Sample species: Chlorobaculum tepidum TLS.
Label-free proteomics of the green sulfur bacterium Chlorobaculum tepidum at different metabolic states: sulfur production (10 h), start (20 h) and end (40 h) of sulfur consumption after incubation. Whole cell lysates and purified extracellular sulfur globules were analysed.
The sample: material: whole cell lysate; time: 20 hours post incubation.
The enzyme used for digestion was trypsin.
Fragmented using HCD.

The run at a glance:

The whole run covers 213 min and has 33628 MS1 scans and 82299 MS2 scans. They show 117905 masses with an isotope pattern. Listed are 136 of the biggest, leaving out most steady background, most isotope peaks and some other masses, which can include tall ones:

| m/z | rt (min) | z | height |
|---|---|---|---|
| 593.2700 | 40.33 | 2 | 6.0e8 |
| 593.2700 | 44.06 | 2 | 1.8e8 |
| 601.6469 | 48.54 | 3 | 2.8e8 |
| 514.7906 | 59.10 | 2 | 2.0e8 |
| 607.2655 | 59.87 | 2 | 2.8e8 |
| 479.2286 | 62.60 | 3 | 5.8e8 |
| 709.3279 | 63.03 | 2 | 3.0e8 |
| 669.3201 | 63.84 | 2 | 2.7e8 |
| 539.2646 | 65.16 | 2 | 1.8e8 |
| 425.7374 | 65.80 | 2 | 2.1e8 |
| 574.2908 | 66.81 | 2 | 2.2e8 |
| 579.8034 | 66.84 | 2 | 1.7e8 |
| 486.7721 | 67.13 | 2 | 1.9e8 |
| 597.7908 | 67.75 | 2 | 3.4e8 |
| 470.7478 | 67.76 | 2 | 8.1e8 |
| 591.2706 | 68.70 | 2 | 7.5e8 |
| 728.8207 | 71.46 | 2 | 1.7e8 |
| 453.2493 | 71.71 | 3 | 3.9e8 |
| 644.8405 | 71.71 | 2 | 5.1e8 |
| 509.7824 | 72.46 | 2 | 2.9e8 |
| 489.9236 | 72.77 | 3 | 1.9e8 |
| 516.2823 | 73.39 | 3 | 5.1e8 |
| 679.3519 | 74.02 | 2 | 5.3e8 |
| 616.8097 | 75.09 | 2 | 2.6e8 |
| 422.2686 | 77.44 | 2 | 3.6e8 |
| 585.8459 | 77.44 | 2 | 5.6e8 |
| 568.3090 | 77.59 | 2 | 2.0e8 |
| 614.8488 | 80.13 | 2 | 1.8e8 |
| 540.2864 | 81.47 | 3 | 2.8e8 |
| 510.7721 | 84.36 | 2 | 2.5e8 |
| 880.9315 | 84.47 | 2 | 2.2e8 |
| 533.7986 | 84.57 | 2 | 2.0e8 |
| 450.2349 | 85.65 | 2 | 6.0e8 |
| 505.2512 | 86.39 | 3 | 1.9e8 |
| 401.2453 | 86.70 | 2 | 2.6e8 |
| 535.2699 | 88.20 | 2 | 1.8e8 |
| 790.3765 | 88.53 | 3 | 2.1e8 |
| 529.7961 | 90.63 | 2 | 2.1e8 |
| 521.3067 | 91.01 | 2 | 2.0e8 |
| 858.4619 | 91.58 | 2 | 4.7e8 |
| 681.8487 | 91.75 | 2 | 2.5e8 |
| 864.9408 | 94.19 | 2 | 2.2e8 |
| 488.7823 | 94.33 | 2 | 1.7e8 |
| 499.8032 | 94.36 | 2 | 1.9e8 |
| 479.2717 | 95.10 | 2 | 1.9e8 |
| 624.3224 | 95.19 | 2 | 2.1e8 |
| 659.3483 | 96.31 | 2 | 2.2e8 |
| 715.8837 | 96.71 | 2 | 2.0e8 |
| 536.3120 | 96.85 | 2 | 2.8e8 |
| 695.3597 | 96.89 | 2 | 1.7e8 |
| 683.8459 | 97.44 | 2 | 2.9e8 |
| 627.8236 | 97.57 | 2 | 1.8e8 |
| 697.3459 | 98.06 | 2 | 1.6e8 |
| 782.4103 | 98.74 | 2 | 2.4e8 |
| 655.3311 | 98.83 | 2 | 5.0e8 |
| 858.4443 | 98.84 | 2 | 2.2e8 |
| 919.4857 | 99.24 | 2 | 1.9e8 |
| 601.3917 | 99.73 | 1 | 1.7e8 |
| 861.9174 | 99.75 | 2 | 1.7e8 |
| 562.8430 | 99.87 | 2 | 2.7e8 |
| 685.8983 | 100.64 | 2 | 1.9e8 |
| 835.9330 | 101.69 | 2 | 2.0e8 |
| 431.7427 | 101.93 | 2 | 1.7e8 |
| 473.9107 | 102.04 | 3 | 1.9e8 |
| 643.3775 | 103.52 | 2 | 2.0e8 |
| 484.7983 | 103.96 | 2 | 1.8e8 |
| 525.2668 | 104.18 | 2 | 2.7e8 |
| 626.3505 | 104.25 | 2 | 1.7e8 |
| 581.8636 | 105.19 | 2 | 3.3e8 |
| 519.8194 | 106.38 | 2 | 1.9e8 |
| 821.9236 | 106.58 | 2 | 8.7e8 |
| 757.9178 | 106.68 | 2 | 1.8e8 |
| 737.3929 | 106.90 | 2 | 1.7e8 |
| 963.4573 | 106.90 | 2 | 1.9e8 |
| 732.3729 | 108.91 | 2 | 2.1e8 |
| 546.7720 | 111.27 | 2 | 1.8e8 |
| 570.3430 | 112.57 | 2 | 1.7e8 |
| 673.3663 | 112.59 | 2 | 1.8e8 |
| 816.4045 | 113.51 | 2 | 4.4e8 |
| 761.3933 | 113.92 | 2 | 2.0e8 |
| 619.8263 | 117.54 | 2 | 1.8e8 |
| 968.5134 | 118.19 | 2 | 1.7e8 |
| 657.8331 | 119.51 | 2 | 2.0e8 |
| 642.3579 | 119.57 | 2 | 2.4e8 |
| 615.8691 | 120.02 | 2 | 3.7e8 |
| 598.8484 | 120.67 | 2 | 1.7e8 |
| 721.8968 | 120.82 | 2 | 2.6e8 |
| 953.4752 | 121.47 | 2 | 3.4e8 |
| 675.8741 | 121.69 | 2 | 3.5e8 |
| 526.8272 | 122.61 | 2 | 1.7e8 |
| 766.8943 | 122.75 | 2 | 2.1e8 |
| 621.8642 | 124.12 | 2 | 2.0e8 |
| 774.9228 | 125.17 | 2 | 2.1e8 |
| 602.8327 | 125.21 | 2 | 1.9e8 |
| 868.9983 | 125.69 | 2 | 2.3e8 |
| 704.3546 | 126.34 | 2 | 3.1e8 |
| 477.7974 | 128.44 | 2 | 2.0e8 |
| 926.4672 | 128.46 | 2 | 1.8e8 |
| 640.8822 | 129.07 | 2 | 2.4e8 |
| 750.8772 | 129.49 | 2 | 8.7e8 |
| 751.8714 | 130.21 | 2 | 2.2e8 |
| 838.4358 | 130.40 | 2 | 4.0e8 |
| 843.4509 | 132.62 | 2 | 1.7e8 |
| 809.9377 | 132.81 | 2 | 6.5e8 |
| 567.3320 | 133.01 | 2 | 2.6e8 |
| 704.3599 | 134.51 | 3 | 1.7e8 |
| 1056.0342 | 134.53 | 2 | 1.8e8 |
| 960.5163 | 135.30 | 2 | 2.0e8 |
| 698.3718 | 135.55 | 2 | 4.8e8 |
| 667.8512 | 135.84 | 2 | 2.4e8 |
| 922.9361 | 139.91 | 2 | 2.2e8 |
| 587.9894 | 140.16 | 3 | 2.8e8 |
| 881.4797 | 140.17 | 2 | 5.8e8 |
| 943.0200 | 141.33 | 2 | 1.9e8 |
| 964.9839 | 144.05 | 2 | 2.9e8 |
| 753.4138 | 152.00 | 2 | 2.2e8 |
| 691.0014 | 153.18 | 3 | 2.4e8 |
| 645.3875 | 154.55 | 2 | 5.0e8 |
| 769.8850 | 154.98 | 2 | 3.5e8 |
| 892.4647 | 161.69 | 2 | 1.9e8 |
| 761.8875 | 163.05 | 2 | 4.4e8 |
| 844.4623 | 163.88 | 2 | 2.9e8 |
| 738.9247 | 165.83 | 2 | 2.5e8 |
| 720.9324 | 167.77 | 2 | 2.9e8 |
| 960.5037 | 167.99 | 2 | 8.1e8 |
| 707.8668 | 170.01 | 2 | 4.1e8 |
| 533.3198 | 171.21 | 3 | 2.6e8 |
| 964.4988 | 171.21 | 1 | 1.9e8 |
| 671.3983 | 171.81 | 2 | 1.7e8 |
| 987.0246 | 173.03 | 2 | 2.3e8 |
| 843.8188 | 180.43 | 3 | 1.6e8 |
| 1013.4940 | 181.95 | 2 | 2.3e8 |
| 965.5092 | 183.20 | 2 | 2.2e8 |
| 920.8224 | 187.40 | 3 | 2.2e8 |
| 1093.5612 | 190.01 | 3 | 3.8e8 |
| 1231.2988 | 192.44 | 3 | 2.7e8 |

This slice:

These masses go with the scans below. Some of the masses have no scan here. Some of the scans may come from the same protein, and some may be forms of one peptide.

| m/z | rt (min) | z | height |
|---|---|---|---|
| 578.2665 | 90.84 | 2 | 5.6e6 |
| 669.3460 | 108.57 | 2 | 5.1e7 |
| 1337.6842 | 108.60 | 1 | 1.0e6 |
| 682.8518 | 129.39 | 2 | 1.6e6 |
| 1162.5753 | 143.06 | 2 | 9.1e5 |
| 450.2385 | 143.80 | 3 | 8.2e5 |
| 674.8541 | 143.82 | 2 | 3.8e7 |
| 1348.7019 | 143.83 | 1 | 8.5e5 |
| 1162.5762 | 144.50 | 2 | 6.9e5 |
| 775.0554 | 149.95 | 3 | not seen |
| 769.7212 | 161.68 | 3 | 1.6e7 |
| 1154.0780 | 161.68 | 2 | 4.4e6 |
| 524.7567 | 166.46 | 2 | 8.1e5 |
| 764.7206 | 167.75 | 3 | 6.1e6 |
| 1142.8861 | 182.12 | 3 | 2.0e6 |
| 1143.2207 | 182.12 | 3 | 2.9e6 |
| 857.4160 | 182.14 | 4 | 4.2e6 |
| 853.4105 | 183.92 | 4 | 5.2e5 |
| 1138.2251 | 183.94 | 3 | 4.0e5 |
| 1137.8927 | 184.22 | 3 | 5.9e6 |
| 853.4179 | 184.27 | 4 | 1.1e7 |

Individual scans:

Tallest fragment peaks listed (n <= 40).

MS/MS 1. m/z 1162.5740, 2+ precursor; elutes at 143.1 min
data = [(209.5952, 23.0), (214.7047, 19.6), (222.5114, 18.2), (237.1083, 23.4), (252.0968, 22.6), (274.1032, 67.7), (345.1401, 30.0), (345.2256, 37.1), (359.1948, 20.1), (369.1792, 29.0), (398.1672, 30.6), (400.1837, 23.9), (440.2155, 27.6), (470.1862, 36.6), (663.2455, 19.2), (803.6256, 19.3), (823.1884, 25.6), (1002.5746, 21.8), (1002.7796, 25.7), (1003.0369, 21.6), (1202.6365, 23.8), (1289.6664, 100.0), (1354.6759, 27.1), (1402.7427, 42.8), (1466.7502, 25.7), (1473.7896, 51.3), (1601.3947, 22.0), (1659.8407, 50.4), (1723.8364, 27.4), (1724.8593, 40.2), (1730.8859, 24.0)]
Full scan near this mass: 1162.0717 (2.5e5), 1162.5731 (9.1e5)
First choice: TGDIAAAGEAISSTTEM[Oxidation]TAAIVAR as its M+1 isotope
P(correct): 60%
Peak labels: 274.1032 [b3] | 345.2256 [y3] | 359.1948 [int(AISS)] | 369.1792 [b4-H2O] | 440.2155 [b5-H2O] | 1202.6365 [y12-CH4SO] | 1289.6664 [y13-CH4SO] | 1466.7502 [y14] | 1473.7896 [y15-CH4SO] | 1723.8364 [y17] | 1730.8859 [y18-CH4SO]

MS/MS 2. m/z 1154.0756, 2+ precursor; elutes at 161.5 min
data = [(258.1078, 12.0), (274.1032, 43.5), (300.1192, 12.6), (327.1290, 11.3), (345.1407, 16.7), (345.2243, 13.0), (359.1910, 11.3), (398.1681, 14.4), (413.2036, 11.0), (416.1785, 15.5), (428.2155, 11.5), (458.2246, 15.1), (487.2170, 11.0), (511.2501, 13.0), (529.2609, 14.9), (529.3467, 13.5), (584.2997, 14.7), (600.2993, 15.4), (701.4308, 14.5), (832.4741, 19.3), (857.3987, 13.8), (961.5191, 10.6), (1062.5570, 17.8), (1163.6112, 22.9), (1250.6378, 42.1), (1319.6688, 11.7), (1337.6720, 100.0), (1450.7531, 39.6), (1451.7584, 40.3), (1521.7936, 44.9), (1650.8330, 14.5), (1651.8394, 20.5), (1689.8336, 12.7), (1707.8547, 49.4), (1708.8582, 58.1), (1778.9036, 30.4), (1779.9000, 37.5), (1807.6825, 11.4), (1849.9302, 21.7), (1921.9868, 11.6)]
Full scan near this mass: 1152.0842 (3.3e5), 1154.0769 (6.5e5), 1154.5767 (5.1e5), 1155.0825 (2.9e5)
First choice: TGDIAAAGEAISSTTEMTAAIVAR
P(correct): 95%
Peak labels: 258.1078 [int(AGE)] | 274.1032 [b3] | 345.2243 [y3] | 359.1910 [int(AISS)] | 458.2246 [b5] | 511.2501 [b6-H2O] | 529.2609 [b6] | 529.3467 [y5] | 600.2993 [b7] | 701.4308 [y7] | 832.4741 [y8] | 857.3987 [b10] | 961.5191 [y9] | 1062.5570 [y10] | 1163.6112 [y11] | 1250.6378 [y12] | 1319.6688 [y13-H2O] | 1337.6720 [y13] | 1450.7531 [y14] | 1451.7584 [y14 isotope] | 1521.7936 [y15] | 1650.8330 [y16] | 1651.8394 [y16 isotope] | 1689.8336 [y17-H2O] | 1707.8547 [y17] | 1708.8582 [y17 isotope] | 1778.9036 [y18] | 1779.9000 [y18 isotope] | 1849.9302 [y19]

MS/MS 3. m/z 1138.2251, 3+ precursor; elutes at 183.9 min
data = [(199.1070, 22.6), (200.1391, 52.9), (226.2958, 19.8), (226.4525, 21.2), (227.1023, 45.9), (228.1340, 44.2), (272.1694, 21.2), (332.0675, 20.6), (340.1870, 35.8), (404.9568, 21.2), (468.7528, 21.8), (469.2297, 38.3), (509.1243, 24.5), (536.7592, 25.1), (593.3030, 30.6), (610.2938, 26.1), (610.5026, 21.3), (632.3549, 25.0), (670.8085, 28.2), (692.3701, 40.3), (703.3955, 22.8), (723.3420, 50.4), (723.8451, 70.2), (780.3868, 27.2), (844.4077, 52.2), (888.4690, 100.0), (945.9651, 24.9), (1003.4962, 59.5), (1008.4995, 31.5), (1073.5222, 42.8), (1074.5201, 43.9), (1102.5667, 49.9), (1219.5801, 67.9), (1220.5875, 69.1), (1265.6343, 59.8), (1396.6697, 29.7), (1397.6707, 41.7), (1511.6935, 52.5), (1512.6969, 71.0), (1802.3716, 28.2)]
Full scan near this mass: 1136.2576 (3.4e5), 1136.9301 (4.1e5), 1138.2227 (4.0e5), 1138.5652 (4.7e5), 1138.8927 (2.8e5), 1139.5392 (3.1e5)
First choice: NIVHEVHQDFPEIELVDMYVDNAAMQVVR as its M+2 isotope
P(correct): 99%
Peak labels: 199.1070 [int(PE-CO)] | 200.1391 [a2] | 227.1023 [int(PE)] | 228.1340 [b2] | 340.1870 [int(PEI)] | 469.2297 [int(PEIE)] | 536.7592 [b9++] | 593.3030 [b5] | 610.2938 [b10++] | 632.3549 [y5] | 692.3701 [b6] | 703.3955 [y6] | 723.3420 [b12++] | 723.8451 [b12++ isotope] | 844.4077 [b14++] | 888.4690 [y8] | 1003.4962 [y9] | 1073.5222 [b18++] | 1102.5667 [y10] | 1219.5801 [b10] | 1220.5875 [b10 isotope] | 1265.6343 [y11] | 1396.6697 [y12] | 1397.6707 [y12 isotope] | 1511.6935 [y13] | 1512.6969 [y13 isotope]

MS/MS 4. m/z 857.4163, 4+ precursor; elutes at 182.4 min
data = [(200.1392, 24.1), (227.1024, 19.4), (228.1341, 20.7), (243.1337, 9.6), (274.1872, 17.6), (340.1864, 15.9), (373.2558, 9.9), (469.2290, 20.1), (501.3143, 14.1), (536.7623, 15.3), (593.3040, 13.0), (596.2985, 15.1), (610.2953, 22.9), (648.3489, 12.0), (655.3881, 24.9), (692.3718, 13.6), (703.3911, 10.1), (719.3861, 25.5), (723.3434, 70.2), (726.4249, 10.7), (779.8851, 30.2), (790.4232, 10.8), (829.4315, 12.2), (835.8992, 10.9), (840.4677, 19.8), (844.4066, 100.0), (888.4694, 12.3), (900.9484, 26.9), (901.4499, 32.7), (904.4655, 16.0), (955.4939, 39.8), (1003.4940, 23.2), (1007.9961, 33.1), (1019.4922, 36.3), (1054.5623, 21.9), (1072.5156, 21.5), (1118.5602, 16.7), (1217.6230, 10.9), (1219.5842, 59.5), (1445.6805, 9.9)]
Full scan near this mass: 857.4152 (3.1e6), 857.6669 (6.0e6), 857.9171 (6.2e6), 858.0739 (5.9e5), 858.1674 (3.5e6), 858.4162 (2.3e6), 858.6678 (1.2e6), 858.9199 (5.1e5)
First choice: NIVHEVHQDFPEIELVDMYVDNAAM[Oxidation]QVVR
P(correct): 99%
Peak labels: 200.1392 [a2] | 227.1024 [int(PE)] | 228.1341 [b2] | 243.1337 [int(EI)] | 274.1872 [y2] | 340.1864 [int(PEI)] | 373.2558 [y3] | 469.2290 [int(PEIE)] | 501.3143 [y4] | 536.7623 [b9++] | 593.3040 [b5] | 610.2953 [b10++] | 648.3489 [y5] | 655.3881 [y6-CH4SO] | 692.3718 [b6] | 719.3861 [y6] | 723.3434 [b12++] | 726.4249 [y7-CH4SO] | 779.8851 [b13++] | 790.4232 [y7] | 829.4315 [b7] | 835.8992 [b14-NH3++] | 840.4677 [y8-CH4SO] | 844.4066 [b14++] | 900.9484 [b15++] | 901.4499 [b15++ isotope] | 904.4655 [y8] | 955.4939 [y9-CH4SO] | 1007.9961 [b17++] | 1019.4922 [y9] | 1054.5623 [y10-CH4SO] | 1072.5156 [b9] | 1118.5602 [y10] | 1217.6230 [y11-CH4SO] | 1219.5842 [b10] | 1445.6805 [b12]

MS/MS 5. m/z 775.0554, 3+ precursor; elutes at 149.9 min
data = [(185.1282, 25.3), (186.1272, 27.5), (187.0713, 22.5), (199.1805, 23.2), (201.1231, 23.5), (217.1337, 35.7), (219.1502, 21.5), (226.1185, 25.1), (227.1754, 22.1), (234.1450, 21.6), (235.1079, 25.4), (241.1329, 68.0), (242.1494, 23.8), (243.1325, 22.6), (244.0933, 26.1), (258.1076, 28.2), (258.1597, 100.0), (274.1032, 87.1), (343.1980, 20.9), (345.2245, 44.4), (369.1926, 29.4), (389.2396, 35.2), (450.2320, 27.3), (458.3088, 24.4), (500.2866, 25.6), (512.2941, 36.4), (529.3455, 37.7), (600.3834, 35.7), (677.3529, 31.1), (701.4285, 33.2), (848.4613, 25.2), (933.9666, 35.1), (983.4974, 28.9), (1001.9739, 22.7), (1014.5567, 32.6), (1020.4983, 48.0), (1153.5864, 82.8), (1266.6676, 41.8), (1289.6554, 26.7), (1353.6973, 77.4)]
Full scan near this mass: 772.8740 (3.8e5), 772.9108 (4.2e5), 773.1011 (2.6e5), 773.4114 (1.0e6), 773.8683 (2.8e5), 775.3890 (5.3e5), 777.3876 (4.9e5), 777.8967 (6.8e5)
Against scan 2, the neutral mass is about 16.01 Da heavier. Recurring here: that scan's b3, y3, y5 and y7.
First choice: TGDIAAAGEAISSTTEM[Oxidation]TAAIVAR
P(correct): 90%
Peak labels: 258.1076 [int(AGE)] | 274.1032 [b3] | 345.2245 [y3] | 458.3088 [y4] | 529.3455 [y5] | 600.3834 [y6] | 701.4285 [y7] | 848.4613 [y8] | 1014.5567 [y10-CH4SO]

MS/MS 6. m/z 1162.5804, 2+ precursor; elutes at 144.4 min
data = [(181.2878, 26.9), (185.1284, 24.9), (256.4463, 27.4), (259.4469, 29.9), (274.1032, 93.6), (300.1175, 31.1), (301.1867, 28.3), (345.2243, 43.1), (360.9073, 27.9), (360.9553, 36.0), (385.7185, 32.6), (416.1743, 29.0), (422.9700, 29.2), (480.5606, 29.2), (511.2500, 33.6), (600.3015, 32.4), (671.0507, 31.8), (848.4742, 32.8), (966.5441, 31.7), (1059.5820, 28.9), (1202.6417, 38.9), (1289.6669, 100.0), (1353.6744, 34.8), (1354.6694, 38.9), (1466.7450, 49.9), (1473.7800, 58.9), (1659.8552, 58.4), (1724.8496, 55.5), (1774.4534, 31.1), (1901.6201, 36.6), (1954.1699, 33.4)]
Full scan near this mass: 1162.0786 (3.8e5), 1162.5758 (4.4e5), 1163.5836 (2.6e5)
First choice: TGDIAAAGEAISSTTEM[Oxidation]TAAIVAR as its M+1 isotope
P(correct): 90%
Peak labels: 274.1032 [b3] | 345.2243 [y3] | 511.2500 [b6-H2O] | 600.3015 [b7] | 848.4742 [y8] | 1202.6417 [y12-CH4SO] | 1289.6669 [y13-CH4SO] | 1353.6744 [y13] | 1354.6694 [y13 isotope] | 1466.7450 [y14] | 1659.8552 [y17-CH4SO]

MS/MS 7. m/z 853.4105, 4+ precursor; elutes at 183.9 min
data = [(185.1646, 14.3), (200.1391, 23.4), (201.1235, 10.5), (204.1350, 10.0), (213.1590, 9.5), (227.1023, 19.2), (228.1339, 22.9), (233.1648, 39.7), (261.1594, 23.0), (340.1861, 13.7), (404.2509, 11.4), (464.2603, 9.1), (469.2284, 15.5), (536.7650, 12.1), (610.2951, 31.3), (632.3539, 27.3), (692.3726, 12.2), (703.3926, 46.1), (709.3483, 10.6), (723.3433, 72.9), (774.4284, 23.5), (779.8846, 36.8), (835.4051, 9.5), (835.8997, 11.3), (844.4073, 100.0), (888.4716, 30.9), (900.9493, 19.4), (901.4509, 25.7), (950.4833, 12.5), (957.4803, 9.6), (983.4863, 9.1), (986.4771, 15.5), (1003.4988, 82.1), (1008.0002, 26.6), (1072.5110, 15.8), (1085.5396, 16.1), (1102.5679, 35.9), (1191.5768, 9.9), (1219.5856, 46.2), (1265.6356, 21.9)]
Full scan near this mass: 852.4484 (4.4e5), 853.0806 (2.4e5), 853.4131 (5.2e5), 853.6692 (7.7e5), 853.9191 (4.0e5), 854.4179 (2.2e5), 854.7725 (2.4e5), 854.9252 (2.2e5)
Against scan 4, this peptide measures about 16.02 Da lighter. Recurring here: that scan's b9++, b10, b10++, b12++, b13++, b14++, b15++ and b17++.
First choice: NIVHEVHQDFPEIELVDMYVDNAAMQVVR
P(correct): 90%
Peak labels: 185.1646 [int(IV-CO)] | 200.1391 [a2] | 213.1590 [int(IV)] | 227.1023 [int(PE)] | 228.1339 [b2] | 340.1861 [int(PEI)] | 464.2603 [b4] | 469.2284 [int(PEIE)] | 536.7650 [b9++] | 610.2951 [b10++] | 632.3539 [y5] | 692.3726 [b6] | 703.3926 [y6] | 723.3433 [b12++] | 774.4284 [y7] | 779.8846 [b13++] | 835.4051 [b14-H2O++] | 835.8997 [b14-NH3++] | 844.4073 [b14++] | 888.4716 [y8] | 900.9493 [b15++] | 901.4509 [b15++ isotope] | 950.4833 [b16++] | 983.4863 [y17++] | 986.4771 [y9-NH3] | 1003.4988 [y9] | 1008.0002 [b17++] | 1072.5110 [b9] | 1085.5396 [y10-NH3] | 1102.5679 [y10] | 1219.5856 [b10] | 1265.6356 [y11]

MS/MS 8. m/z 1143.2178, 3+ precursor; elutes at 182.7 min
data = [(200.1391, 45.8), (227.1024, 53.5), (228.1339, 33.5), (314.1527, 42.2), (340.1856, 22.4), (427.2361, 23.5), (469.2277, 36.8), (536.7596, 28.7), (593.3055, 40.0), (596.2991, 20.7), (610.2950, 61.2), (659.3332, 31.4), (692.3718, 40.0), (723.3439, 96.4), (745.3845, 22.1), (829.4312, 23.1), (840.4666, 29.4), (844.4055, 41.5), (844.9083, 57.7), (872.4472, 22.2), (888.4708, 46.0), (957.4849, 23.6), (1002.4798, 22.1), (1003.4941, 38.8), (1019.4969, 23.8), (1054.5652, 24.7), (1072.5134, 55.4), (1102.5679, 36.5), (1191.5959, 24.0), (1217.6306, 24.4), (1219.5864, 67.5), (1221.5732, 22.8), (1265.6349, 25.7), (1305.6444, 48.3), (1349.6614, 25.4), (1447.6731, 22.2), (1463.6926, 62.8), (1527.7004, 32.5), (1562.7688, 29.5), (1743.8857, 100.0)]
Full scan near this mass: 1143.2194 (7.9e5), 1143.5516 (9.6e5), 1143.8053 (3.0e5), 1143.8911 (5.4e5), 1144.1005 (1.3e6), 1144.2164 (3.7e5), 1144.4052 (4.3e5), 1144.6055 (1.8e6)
First choice: NIVHEVHQDFPEIELVDM[Oxidation]YVDNAAMQVVR as its M+1 isotope
P(correct): 99%
Peak labels: 200.1391 [a2] | 227.1024 [int(PE)] | 228.1339 [b2] | 340.1856 [int(PEI)] | 469.2277 [int(PEIE)] | 536.7596 [b9++] | 593.3055 [b5] | 610.2950 [b10++] | 692.3718 [b6] | 723.3439 [b12++] | 829.4312 [b7] | 844.4055 [b14++] | 844.9083 [b14++ isotope] | 888.4708 [y8] | 957.4849 [b8] | 1003.4941 [y9] | 1072.5134 [b9] | 1102.5679 [y10] | 1191.5959 [a10] | 1219.5864 [b10] | 1265.6349 [y11] | 1463.6926 [y13-CH4SO] | 1527.7004 [y13] | 1562.7688 [y14-CH4SO]

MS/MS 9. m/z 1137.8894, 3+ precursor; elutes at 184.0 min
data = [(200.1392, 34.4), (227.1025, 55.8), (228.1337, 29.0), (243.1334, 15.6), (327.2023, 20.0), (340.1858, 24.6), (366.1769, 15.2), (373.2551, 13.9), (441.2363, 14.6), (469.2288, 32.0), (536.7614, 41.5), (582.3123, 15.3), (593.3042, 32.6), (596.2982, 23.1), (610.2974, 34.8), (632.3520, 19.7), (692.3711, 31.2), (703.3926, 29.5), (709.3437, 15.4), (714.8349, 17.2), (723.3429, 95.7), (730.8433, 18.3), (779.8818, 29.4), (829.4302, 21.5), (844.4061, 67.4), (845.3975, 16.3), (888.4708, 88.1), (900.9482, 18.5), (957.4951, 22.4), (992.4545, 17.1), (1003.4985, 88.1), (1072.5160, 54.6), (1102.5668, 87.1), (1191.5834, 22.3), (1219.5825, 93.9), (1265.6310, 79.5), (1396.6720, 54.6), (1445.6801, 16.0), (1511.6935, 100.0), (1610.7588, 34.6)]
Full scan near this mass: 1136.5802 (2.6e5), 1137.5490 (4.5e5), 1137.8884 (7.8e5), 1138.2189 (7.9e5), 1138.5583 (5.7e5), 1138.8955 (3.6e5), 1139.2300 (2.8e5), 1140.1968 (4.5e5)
First choice: NIVHEVHQDFPEIELVDMYVDNAAMQVVR as its M+1 isotope
P(correct): 99%
Peak labels: 200.1392 [a2] | 227.1025 [int(PE)] | 228.1337 [b2] | 243.1334 [int(EI)] | 327.2023 [b3] | 340.1858 [int(PEI)] | 366.1769 [int(VHE)] | 373.2551 [y3] | 469.2288 [int(PEIE)] | 536.7614 [b9++] | 582.3123 [int(PEIEL)] | 593.3042 [b5] | 610.2974 [b10++] | 632.3520 [y5] | 692.3711 [b6] | 703.3926 [y6] | 714.8349 [b12-NH3++] | 723.3429 [b12++] | 779.8818 [b13++] | 829.4302 [b7] | 844.4061 [b14++] | 888.4708 [y8] | 900.9482 [b15++] | 957.4951 [b8] | 1003.4985 [y9] | 1072.5160 [b9] | 1102.5668 [y10] | 1191.5834 [a10] | 1219.5825 [b10] | 1265.6310 [y11] | 1396.6720 [y12] | 1445.6801 [b12] | 1511.6935 [y13] | 1610.7588 [y14]

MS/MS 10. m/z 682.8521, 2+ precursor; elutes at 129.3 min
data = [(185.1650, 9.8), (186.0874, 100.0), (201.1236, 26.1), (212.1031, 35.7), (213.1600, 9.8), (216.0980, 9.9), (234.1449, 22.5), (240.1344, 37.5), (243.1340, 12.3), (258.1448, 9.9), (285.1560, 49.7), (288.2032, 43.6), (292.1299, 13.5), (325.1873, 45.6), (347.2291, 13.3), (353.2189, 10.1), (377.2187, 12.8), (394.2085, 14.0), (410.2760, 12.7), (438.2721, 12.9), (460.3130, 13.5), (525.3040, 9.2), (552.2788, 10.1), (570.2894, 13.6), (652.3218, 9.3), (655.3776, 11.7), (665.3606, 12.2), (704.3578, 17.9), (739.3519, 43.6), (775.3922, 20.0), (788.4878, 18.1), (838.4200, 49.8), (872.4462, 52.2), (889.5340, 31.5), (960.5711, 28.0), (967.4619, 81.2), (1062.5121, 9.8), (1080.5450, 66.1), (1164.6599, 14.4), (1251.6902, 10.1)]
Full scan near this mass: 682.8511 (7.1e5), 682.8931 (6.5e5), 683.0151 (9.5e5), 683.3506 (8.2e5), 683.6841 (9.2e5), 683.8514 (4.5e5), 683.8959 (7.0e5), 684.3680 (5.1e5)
First choice: ANVLEVSQFW[Oxidation]R
P(correct): 70%
Peak labels: 186.0874 [b2] | 285.1560 [b3] | 652.3218 [y4] | 739.3519 [y5] | 838.4200 [y6] | 967.4619 [y7] | 1080.5450 [y8]

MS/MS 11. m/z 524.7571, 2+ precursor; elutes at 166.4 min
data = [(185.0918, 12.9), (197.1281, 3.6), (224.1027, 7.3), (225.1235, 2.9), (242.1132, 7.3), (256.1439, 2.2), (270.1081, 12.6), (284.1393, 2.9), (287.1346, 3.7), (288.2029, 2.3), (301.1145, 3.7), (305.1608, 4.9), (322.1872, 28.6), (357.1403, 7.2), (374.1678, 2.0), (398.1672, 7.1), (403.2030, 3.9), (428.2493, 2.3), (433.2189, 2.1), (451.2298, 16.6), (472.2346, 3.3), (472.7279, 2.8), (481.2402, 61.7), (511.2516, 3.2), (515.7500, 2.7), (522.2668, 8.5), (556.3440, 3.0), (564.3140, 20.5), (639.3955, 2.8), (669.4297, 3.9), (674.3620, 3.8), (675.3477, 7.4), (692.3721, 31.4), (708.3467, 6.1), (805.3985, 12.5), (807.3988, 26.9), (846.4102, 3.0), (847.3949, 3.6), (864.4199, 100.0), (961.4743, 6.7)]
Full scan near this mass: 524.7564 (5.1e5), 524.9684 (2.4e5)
First choice: [Acetyl]-MSLDNNKGK
P(correct): 60%
Peak labels: 374.1678 [b3] | 515.7500 [precursor-H2O++] | 675.3477 [y6]
Apparently also in the isolation window: KINSLLVPWFAER [z=3] - 522.2668 [y4] | 556.3440 [b5] | 669.4297 [b6] | 708.3467 [y5] | 805.3985 [y6]

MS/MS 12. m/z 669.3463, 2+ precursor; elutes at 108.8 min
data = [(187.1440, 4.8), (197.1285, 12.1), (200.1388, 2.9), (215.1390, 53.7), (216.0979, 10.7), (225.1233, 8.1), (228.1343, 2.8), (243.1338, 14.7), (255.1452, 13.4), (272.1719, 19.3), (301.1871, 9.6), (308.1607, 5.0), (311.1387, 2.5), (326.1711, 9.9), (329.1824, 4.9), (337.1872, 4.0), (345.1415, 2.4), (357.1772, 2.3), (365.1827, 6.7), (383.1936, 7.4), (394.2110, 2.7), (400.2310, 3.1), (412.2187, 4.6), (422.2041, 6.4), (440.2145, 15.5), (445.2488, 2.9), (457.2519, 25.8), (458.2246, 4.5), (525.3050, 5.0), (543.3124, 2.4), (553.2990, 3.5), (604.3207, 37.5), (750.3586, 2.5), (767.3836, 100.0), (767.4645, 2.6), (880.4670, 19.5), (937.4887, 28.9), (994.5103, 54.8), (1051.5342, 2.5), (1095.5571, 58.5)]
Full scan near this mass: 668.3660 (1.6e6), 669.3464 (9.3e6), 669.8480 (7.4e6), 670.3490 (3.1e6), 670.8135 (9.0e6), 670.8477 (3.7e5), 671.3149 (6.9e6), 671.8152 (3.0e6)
First choice: ELTGGIYFGQPR
P(correct): 99%
Peak labels: 215.1390 [a2] | 216.0979 [int(TGG)] | 225.1233 [b2-H2O] | 228.1343 [int(GGI)] | 243.1338 [b2] | 255.1452 [y2-NH3] | 272.1719 [y2] | 311.1387 [int(YF)] | 326.1711 [b3-H2O] | 329.1824 [int(LTGG)] | 383.1936 [b4-H2O] | 400.2310 [y3] | 440.2145 [b5-H2O] | 457.2519 [y4] | 458.2246 [b5] | 553.2990 [b6-H2O] | 604.3207 [y5] | 750.3586 [y6-NH3] | 767.3836 [y6] | 880.4670 [y7] | 937.4887 [y8] | 994.5103 [y9] | 1095.5571 [y10]

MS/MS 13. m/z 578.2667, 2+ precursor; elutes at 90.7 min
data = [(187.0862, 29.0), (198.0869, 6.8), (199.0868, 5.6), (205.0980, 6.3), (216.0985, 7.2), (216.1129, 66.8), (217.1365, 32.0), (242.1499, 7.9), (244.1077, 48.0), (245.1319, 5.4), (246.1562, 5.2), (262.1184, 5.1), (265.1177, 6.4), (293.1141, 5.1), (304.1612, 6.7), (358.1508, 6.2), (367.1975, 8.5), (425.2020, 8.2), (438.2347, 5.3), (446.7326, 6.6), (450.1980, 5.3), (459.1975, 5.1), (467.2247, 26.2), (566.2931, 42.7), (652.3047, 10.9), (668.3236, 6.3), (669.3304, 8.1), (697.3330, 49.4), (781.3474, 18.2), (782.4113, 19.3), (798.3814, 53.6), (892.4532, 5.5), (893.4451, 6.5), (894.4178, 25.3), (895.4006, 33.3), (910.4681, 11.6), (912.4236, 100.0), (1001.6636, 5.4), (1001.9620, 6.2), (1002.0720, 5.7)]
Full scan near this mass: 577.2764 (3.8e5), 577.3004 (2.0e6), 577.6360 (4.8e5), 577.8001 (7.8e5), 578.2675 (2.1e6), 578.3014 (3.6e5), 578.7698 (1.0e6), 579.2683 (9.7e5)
First choice: GWNTMVYER
P(correct): 99%
Peak labels: 198.0869 [int(NT-H2O)] | 216.0985 [int(NT)] | 216.1129 [a2] | 244.1077 [b2] | 265.1177 [int(YE-CO)] | 293.1141 [int(YE)] | 304.1612 [y2] | 358.1508 [b3] | 450.1980 [y3-NH3] | 459.1975 [b4] | 467.2247 [y3] | 566.2931 [y4] | 697.3330 [y5] | 781.3474 [y6-NH3] | 798.3814 [y6] | 894.4178 [y7-H2O] | 895.4006 [y7-NH3] | 912.4236 [y7]

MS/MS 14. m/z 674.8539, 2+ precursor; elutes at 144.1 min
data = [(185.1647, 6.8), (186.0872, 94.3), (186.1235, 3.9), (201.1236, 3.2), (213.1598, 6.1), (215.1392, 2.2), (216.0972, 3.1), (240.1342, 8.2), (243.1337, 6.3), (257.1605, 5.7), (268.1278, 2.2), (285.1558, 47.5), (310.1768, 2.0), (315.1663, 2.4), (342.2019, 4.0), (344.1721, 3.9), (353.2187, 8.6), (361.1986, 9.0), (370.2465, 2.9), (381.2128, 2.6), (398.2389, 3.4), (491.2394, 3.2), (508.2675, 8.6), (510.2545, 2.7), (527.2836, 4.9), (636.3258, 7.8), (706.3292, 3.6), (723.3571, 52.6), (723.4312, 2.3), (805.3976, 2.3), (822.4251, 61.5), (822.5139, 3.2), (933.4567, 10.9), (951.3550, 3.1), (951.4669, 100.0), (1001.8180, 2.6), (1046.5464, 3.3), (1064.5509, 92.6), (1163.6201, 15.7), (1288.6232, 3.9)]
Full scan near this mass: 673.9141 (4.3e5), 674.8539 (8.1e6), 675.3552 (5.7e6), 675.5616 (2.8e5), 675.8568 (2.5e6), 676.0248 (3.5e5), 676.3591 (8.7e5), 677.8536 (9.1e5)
First choice: ANVLEVSQFWR
P(correct): 99%
Peak labels: 185.1647 [int(VL-CO)] | 186.0872 [b2] | 213.1598 [int(VL)] | 215.1392 [int(LE-CO)] | 216.0972 [int(SQ)] | 243.1337 [int(LE)] | 257.1605 [a3] | 268.1278 [b3-NH3] | 285.1558 [b3] | 315.1663 [int(VSQ)] | 342.2019 [int(VLE)] | 344.1721 [y2-NH3] | 361.1986 [y2] | 370.2465 [a4] | 381.2128 [b4-NH3] | 398.2389 [b4] | 491.2394 [y3-NH3] | 508.2675 [y3] | 510.2545 [b5-NH3] | 527.2836 [b5] | 636.3258 [y4] | 706.3292 [y5-NH3] | 723.3571 [y5] | 805.3976 [y6-NH3] | 822.4251 [y6] | 933.4567 [y7-H2O] | 951.4669 [y7] | 1046.5464 [y8-H2O] | 1064.5509 [y8] | 1163.6201 [y9]

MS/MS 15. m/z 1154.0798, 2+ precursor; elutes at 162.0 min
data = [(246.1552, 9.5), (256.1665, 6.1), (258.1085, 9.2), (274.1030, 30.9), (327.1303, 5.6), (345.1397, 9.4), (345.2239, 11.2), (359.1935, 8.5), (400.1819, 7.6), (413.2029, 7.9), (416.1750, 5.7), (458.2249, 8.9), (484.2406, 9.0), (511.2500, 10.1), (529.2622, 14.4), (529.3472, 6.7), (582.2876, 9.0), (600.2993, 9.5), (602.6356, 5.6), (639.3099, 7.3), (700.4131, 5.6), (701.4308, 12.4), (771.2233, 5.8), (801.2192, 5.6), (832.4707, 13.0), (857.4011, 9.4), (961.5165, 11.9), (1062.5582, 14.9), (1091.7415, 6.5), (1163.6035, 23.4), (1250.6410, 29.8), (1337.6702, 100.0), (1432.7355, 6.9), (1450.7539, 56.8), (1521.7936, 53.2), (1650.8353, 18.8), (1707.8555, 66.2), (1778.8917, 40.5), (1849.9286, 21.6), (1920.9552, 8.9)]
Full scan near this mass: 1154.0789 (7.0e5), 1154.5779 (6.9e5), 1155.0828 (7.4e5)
The same precursor as scan 2. Recurring here: that scan's y12, y13, y14, y15, y16, y17, y18 and y19.
First choice: TGDIAAAGEAISSTTEMTAAIVAR
P(correct): 99%
Peak labels: 246.1552 [y2] | 256.1665 [int(IAA)] | 258.1085 [int(AGE)] | 274.1030 [b3] | 345.2239 [y3] | 359.1935 [int(AISS)] | 458.2249 [b5] | 511.2500 [b6-H2O] | 529.2622 [b6] | 529.3472 [y5] | 582.2876 [b7-H2O] | 600.2993 [b7] | 639.3099 [b8-H2O] | 701.4308 [y7] | 832.4707 [y8] | 857.4011 [b10] | 961.5165 [y9] | 1062.5582 [y10] | 1163.6035 [y11] | 1250.6410 [y12] | 1337.6702 [y13] | 1432.7355 [y14-H2O] | 1450.7539 [y14] | 1521.7936 [y15] | 1650.8353 [y16] | 1707.8555 [y17] | 1778.8917 [y18] | 1849.9286 [y19] | 1920.9552 [y20]

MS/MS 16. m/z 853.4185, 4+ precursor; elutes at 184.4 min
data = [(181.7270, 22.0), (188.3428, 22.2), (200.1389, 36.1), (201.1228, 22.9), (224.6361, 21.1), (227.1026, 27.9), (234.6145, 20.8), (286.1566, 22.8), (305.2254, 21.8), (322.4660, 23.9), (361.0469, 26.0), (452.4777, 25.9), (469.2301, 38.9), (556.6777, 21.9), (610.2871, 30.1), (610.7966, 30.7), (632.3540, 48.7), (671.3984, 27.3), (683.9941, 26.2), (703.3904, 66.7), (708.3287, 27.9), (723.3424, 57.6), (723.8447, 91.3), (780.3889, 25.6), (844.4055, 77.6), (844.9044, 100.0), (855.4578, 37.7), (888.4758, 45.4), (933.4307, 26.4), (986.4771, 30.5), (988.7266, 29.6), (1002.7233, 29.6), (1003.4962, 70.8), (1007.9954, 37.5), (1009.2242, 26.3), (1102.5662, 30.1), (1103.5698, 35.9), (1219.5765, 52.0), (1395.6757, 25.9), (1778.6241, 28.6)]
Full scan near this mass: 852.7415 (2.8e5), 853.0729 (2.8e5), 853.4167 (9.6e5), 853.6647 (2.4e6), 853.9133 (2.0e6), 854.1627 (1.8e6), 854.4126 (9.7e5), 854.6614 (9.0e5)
The same precursor as scan 7. The peaks in common include scan 7's b12++, b14++, b17++, y5, y6, y8, y9 and y10.
First choice: NIVHEVHQDFPEIELVDMYVDNAAMQVVR
P(correct): 90%
Peak labels: 200.1389 [a2] | 469.2301 [int(PEIE)] | 632.3540 [y5] | 703.3904 [y6] | 723.3424 [b12++] | 723.8447 [b12++ isotope] | 844.4055 [b14++] | 844.9044 [b14++ isotope] | 888.4758 [y8] | 986.4771 [y9-NH3] | 1003.4962 [y9] | 1007.9954 [b17++] | 1102.5662 [y10] | 1103.5698 [y10 isotope] | 1219.5765 [b10]

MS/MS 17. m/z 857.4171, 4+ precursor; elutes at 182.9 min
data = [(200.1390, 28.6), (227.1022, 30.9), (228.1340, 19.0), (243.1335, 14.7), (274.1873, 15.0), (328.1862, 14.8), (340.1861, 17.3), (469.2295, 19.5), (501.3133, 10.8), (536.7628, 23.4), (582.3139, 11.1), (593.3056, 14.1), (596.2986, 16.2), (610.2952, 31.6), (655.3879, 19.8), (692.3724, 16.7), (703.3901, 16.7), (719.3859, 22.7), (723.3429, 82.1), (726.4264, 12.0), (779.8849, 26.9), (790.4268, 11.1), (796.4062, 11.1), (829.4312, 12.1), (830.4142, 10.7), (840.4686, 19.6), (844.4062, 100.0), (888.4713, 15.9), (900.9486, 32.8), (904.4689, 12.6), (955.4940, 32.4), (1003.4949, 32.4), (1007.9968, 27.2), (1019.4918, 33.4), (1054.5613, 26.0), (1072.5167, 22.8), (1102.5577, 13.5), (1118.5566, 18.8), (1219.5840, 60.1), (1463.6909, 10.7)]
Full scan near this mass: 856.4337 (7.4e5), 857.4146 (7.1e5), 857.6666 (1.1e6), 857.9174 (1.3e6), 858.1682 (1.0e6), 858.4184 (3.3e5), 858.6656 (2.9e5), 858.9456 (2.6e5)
The same precursor as scan 4. Shared peaks include that scan's b17++, y2, y4, y6, y7, y8, y9 and y10.
First choice: NIVHEVHQDFPEIELVDMYVDNAAM[Oxidation]QVVR
P(correct): 95%
Peak labels: 200.1390 [a2] | 227.1022 [int(PE)] | 228.1340 [b2] | 243.1335 [int(EI)] | 274.1873 [y2] | 328.1862 [int(LVD)] | 340.1861 [int(PEI)] | 469.2295 [int(PEIE)] | 501.3133 [y4] | 536.7628 [b9++] | 582.3139 [int(PEIEL)] | 593.3056 [b5] | 610.2952 [b10++] | 655.3879 [y6-CH4SO] | 692.3724 [b6] | 719.3859 [y6] | 723.3429 [b12++] | 726.4264 [y7-CH4SO] | 779.8849 [b13++] | 790.4268 [y7] | 829.4312 [b7] | 840.4686 [y8-CH4SO] | 844.4062 [b14++] | 900.9486 [b15++] | 904.4689 [y8] | 955.4940 [y9-CH4SO] | 1007.9968 [b17++] | 1019.4918 [y9] | 1054.5613 [y10-CH4SO] | 1072.5167 [b9] | 1118.5566 [y10] | 1219.5840 [b10] | 1463.6909 [y13-CH4SO]

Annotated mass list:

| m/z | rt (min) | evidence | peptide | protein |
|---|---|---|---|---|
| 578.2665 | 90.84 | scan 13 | GWNTMVYER | leuB |
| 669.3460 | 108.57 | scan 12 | ELTGGIYFGQPR | leuB |
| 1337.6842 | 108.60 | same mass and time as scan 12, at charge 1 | ELTGGIYFGQPR | leuB |
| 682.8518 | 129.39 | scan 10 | ANVLEVSQFW[Oxidation]R (uncertain) | leuB, if the peptide is right |
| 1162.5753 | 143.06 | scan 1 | TGDIAAAGEAISSTTEM[Oxidation]TAAIVAR as its M+1 isotope (uncertain) | leuB, if the peptide is right |
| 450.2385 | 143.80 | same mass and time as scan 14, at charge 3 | ANVLEVSQFWR | leuB |
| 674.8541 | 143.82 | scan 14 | ANVLEVSQFWR | leuB |
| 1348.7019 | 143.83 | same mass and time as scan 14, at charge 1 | ANVLEVSQFWR | leuB |
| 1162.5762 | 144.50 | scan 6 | TGDIAAAGEAISSTTEM[Oxidation]TAAIVAR as its M+1 isotope | leuB |
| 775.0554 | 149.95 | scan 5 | TGDIAAAGEAISSTTEM[Oxidation]TAAIVAR | leuB |
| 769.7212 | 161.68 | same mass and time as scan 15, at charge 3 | TGDIAAAGEAISSTTEMTAAIVAR | leuB |
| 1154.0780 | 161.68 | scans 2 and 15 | TGDIAAAGEAISSTTEMTAAIVAR | leuB |
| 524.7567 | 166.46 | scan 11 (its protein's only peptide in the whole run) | [Acetyl]-MSLDNNKGK (uncertain) | Transcriptional regulator, Crp/Fnr family (Q8KBR5), if the peptide is right (rests on one peptide) |
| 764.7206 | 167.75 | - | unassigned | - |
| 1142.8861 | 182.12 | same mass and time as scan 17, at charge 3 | NIVHEVHQDFPEIELVDMYVDNAAM[Oxidation]QVVR | leuB |
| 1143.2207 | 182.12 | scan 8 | NIVHEVHQDFPEIELVDM[Oxidation]YVDNAAMQVVR as its M+1 isotope | leuB |
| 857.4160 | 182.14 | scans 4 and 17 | NIVHEVHQDFPEIELVDMYVDNAAM[Oxidation]QVVR | leuB |
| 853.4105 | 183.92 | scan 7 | NIVHEVHQDFPEIELVDMYVDNAAMQVVR | leuB |
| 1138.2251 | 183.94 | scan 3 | NIVHEVHQDFPEIELVDMYVDNAAMQVVR as its M+2 isotope | leuB |
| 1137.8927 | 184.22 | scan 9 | NIVHEVHQDFPEIELVDMYVDNAAMQVVR as its M+1 isotope | leuB |
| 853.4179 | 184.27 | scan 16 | NIVHEVHQDFPEIELVDMYVDNAAMQVVR | leuB |

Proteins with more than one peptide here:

- Scans 2, 3, 4, 5, 6, 7, 8, 9, 12, 13, 14, 15, 16 and 17: 5 peptides of 3-isopropylmalate dehydrogenase (leuB, P59028). These scans cover residues 135-146, 153-161, 189-228 and 328-351 of its 352 residues. Scans 1 and 10 may belong here too.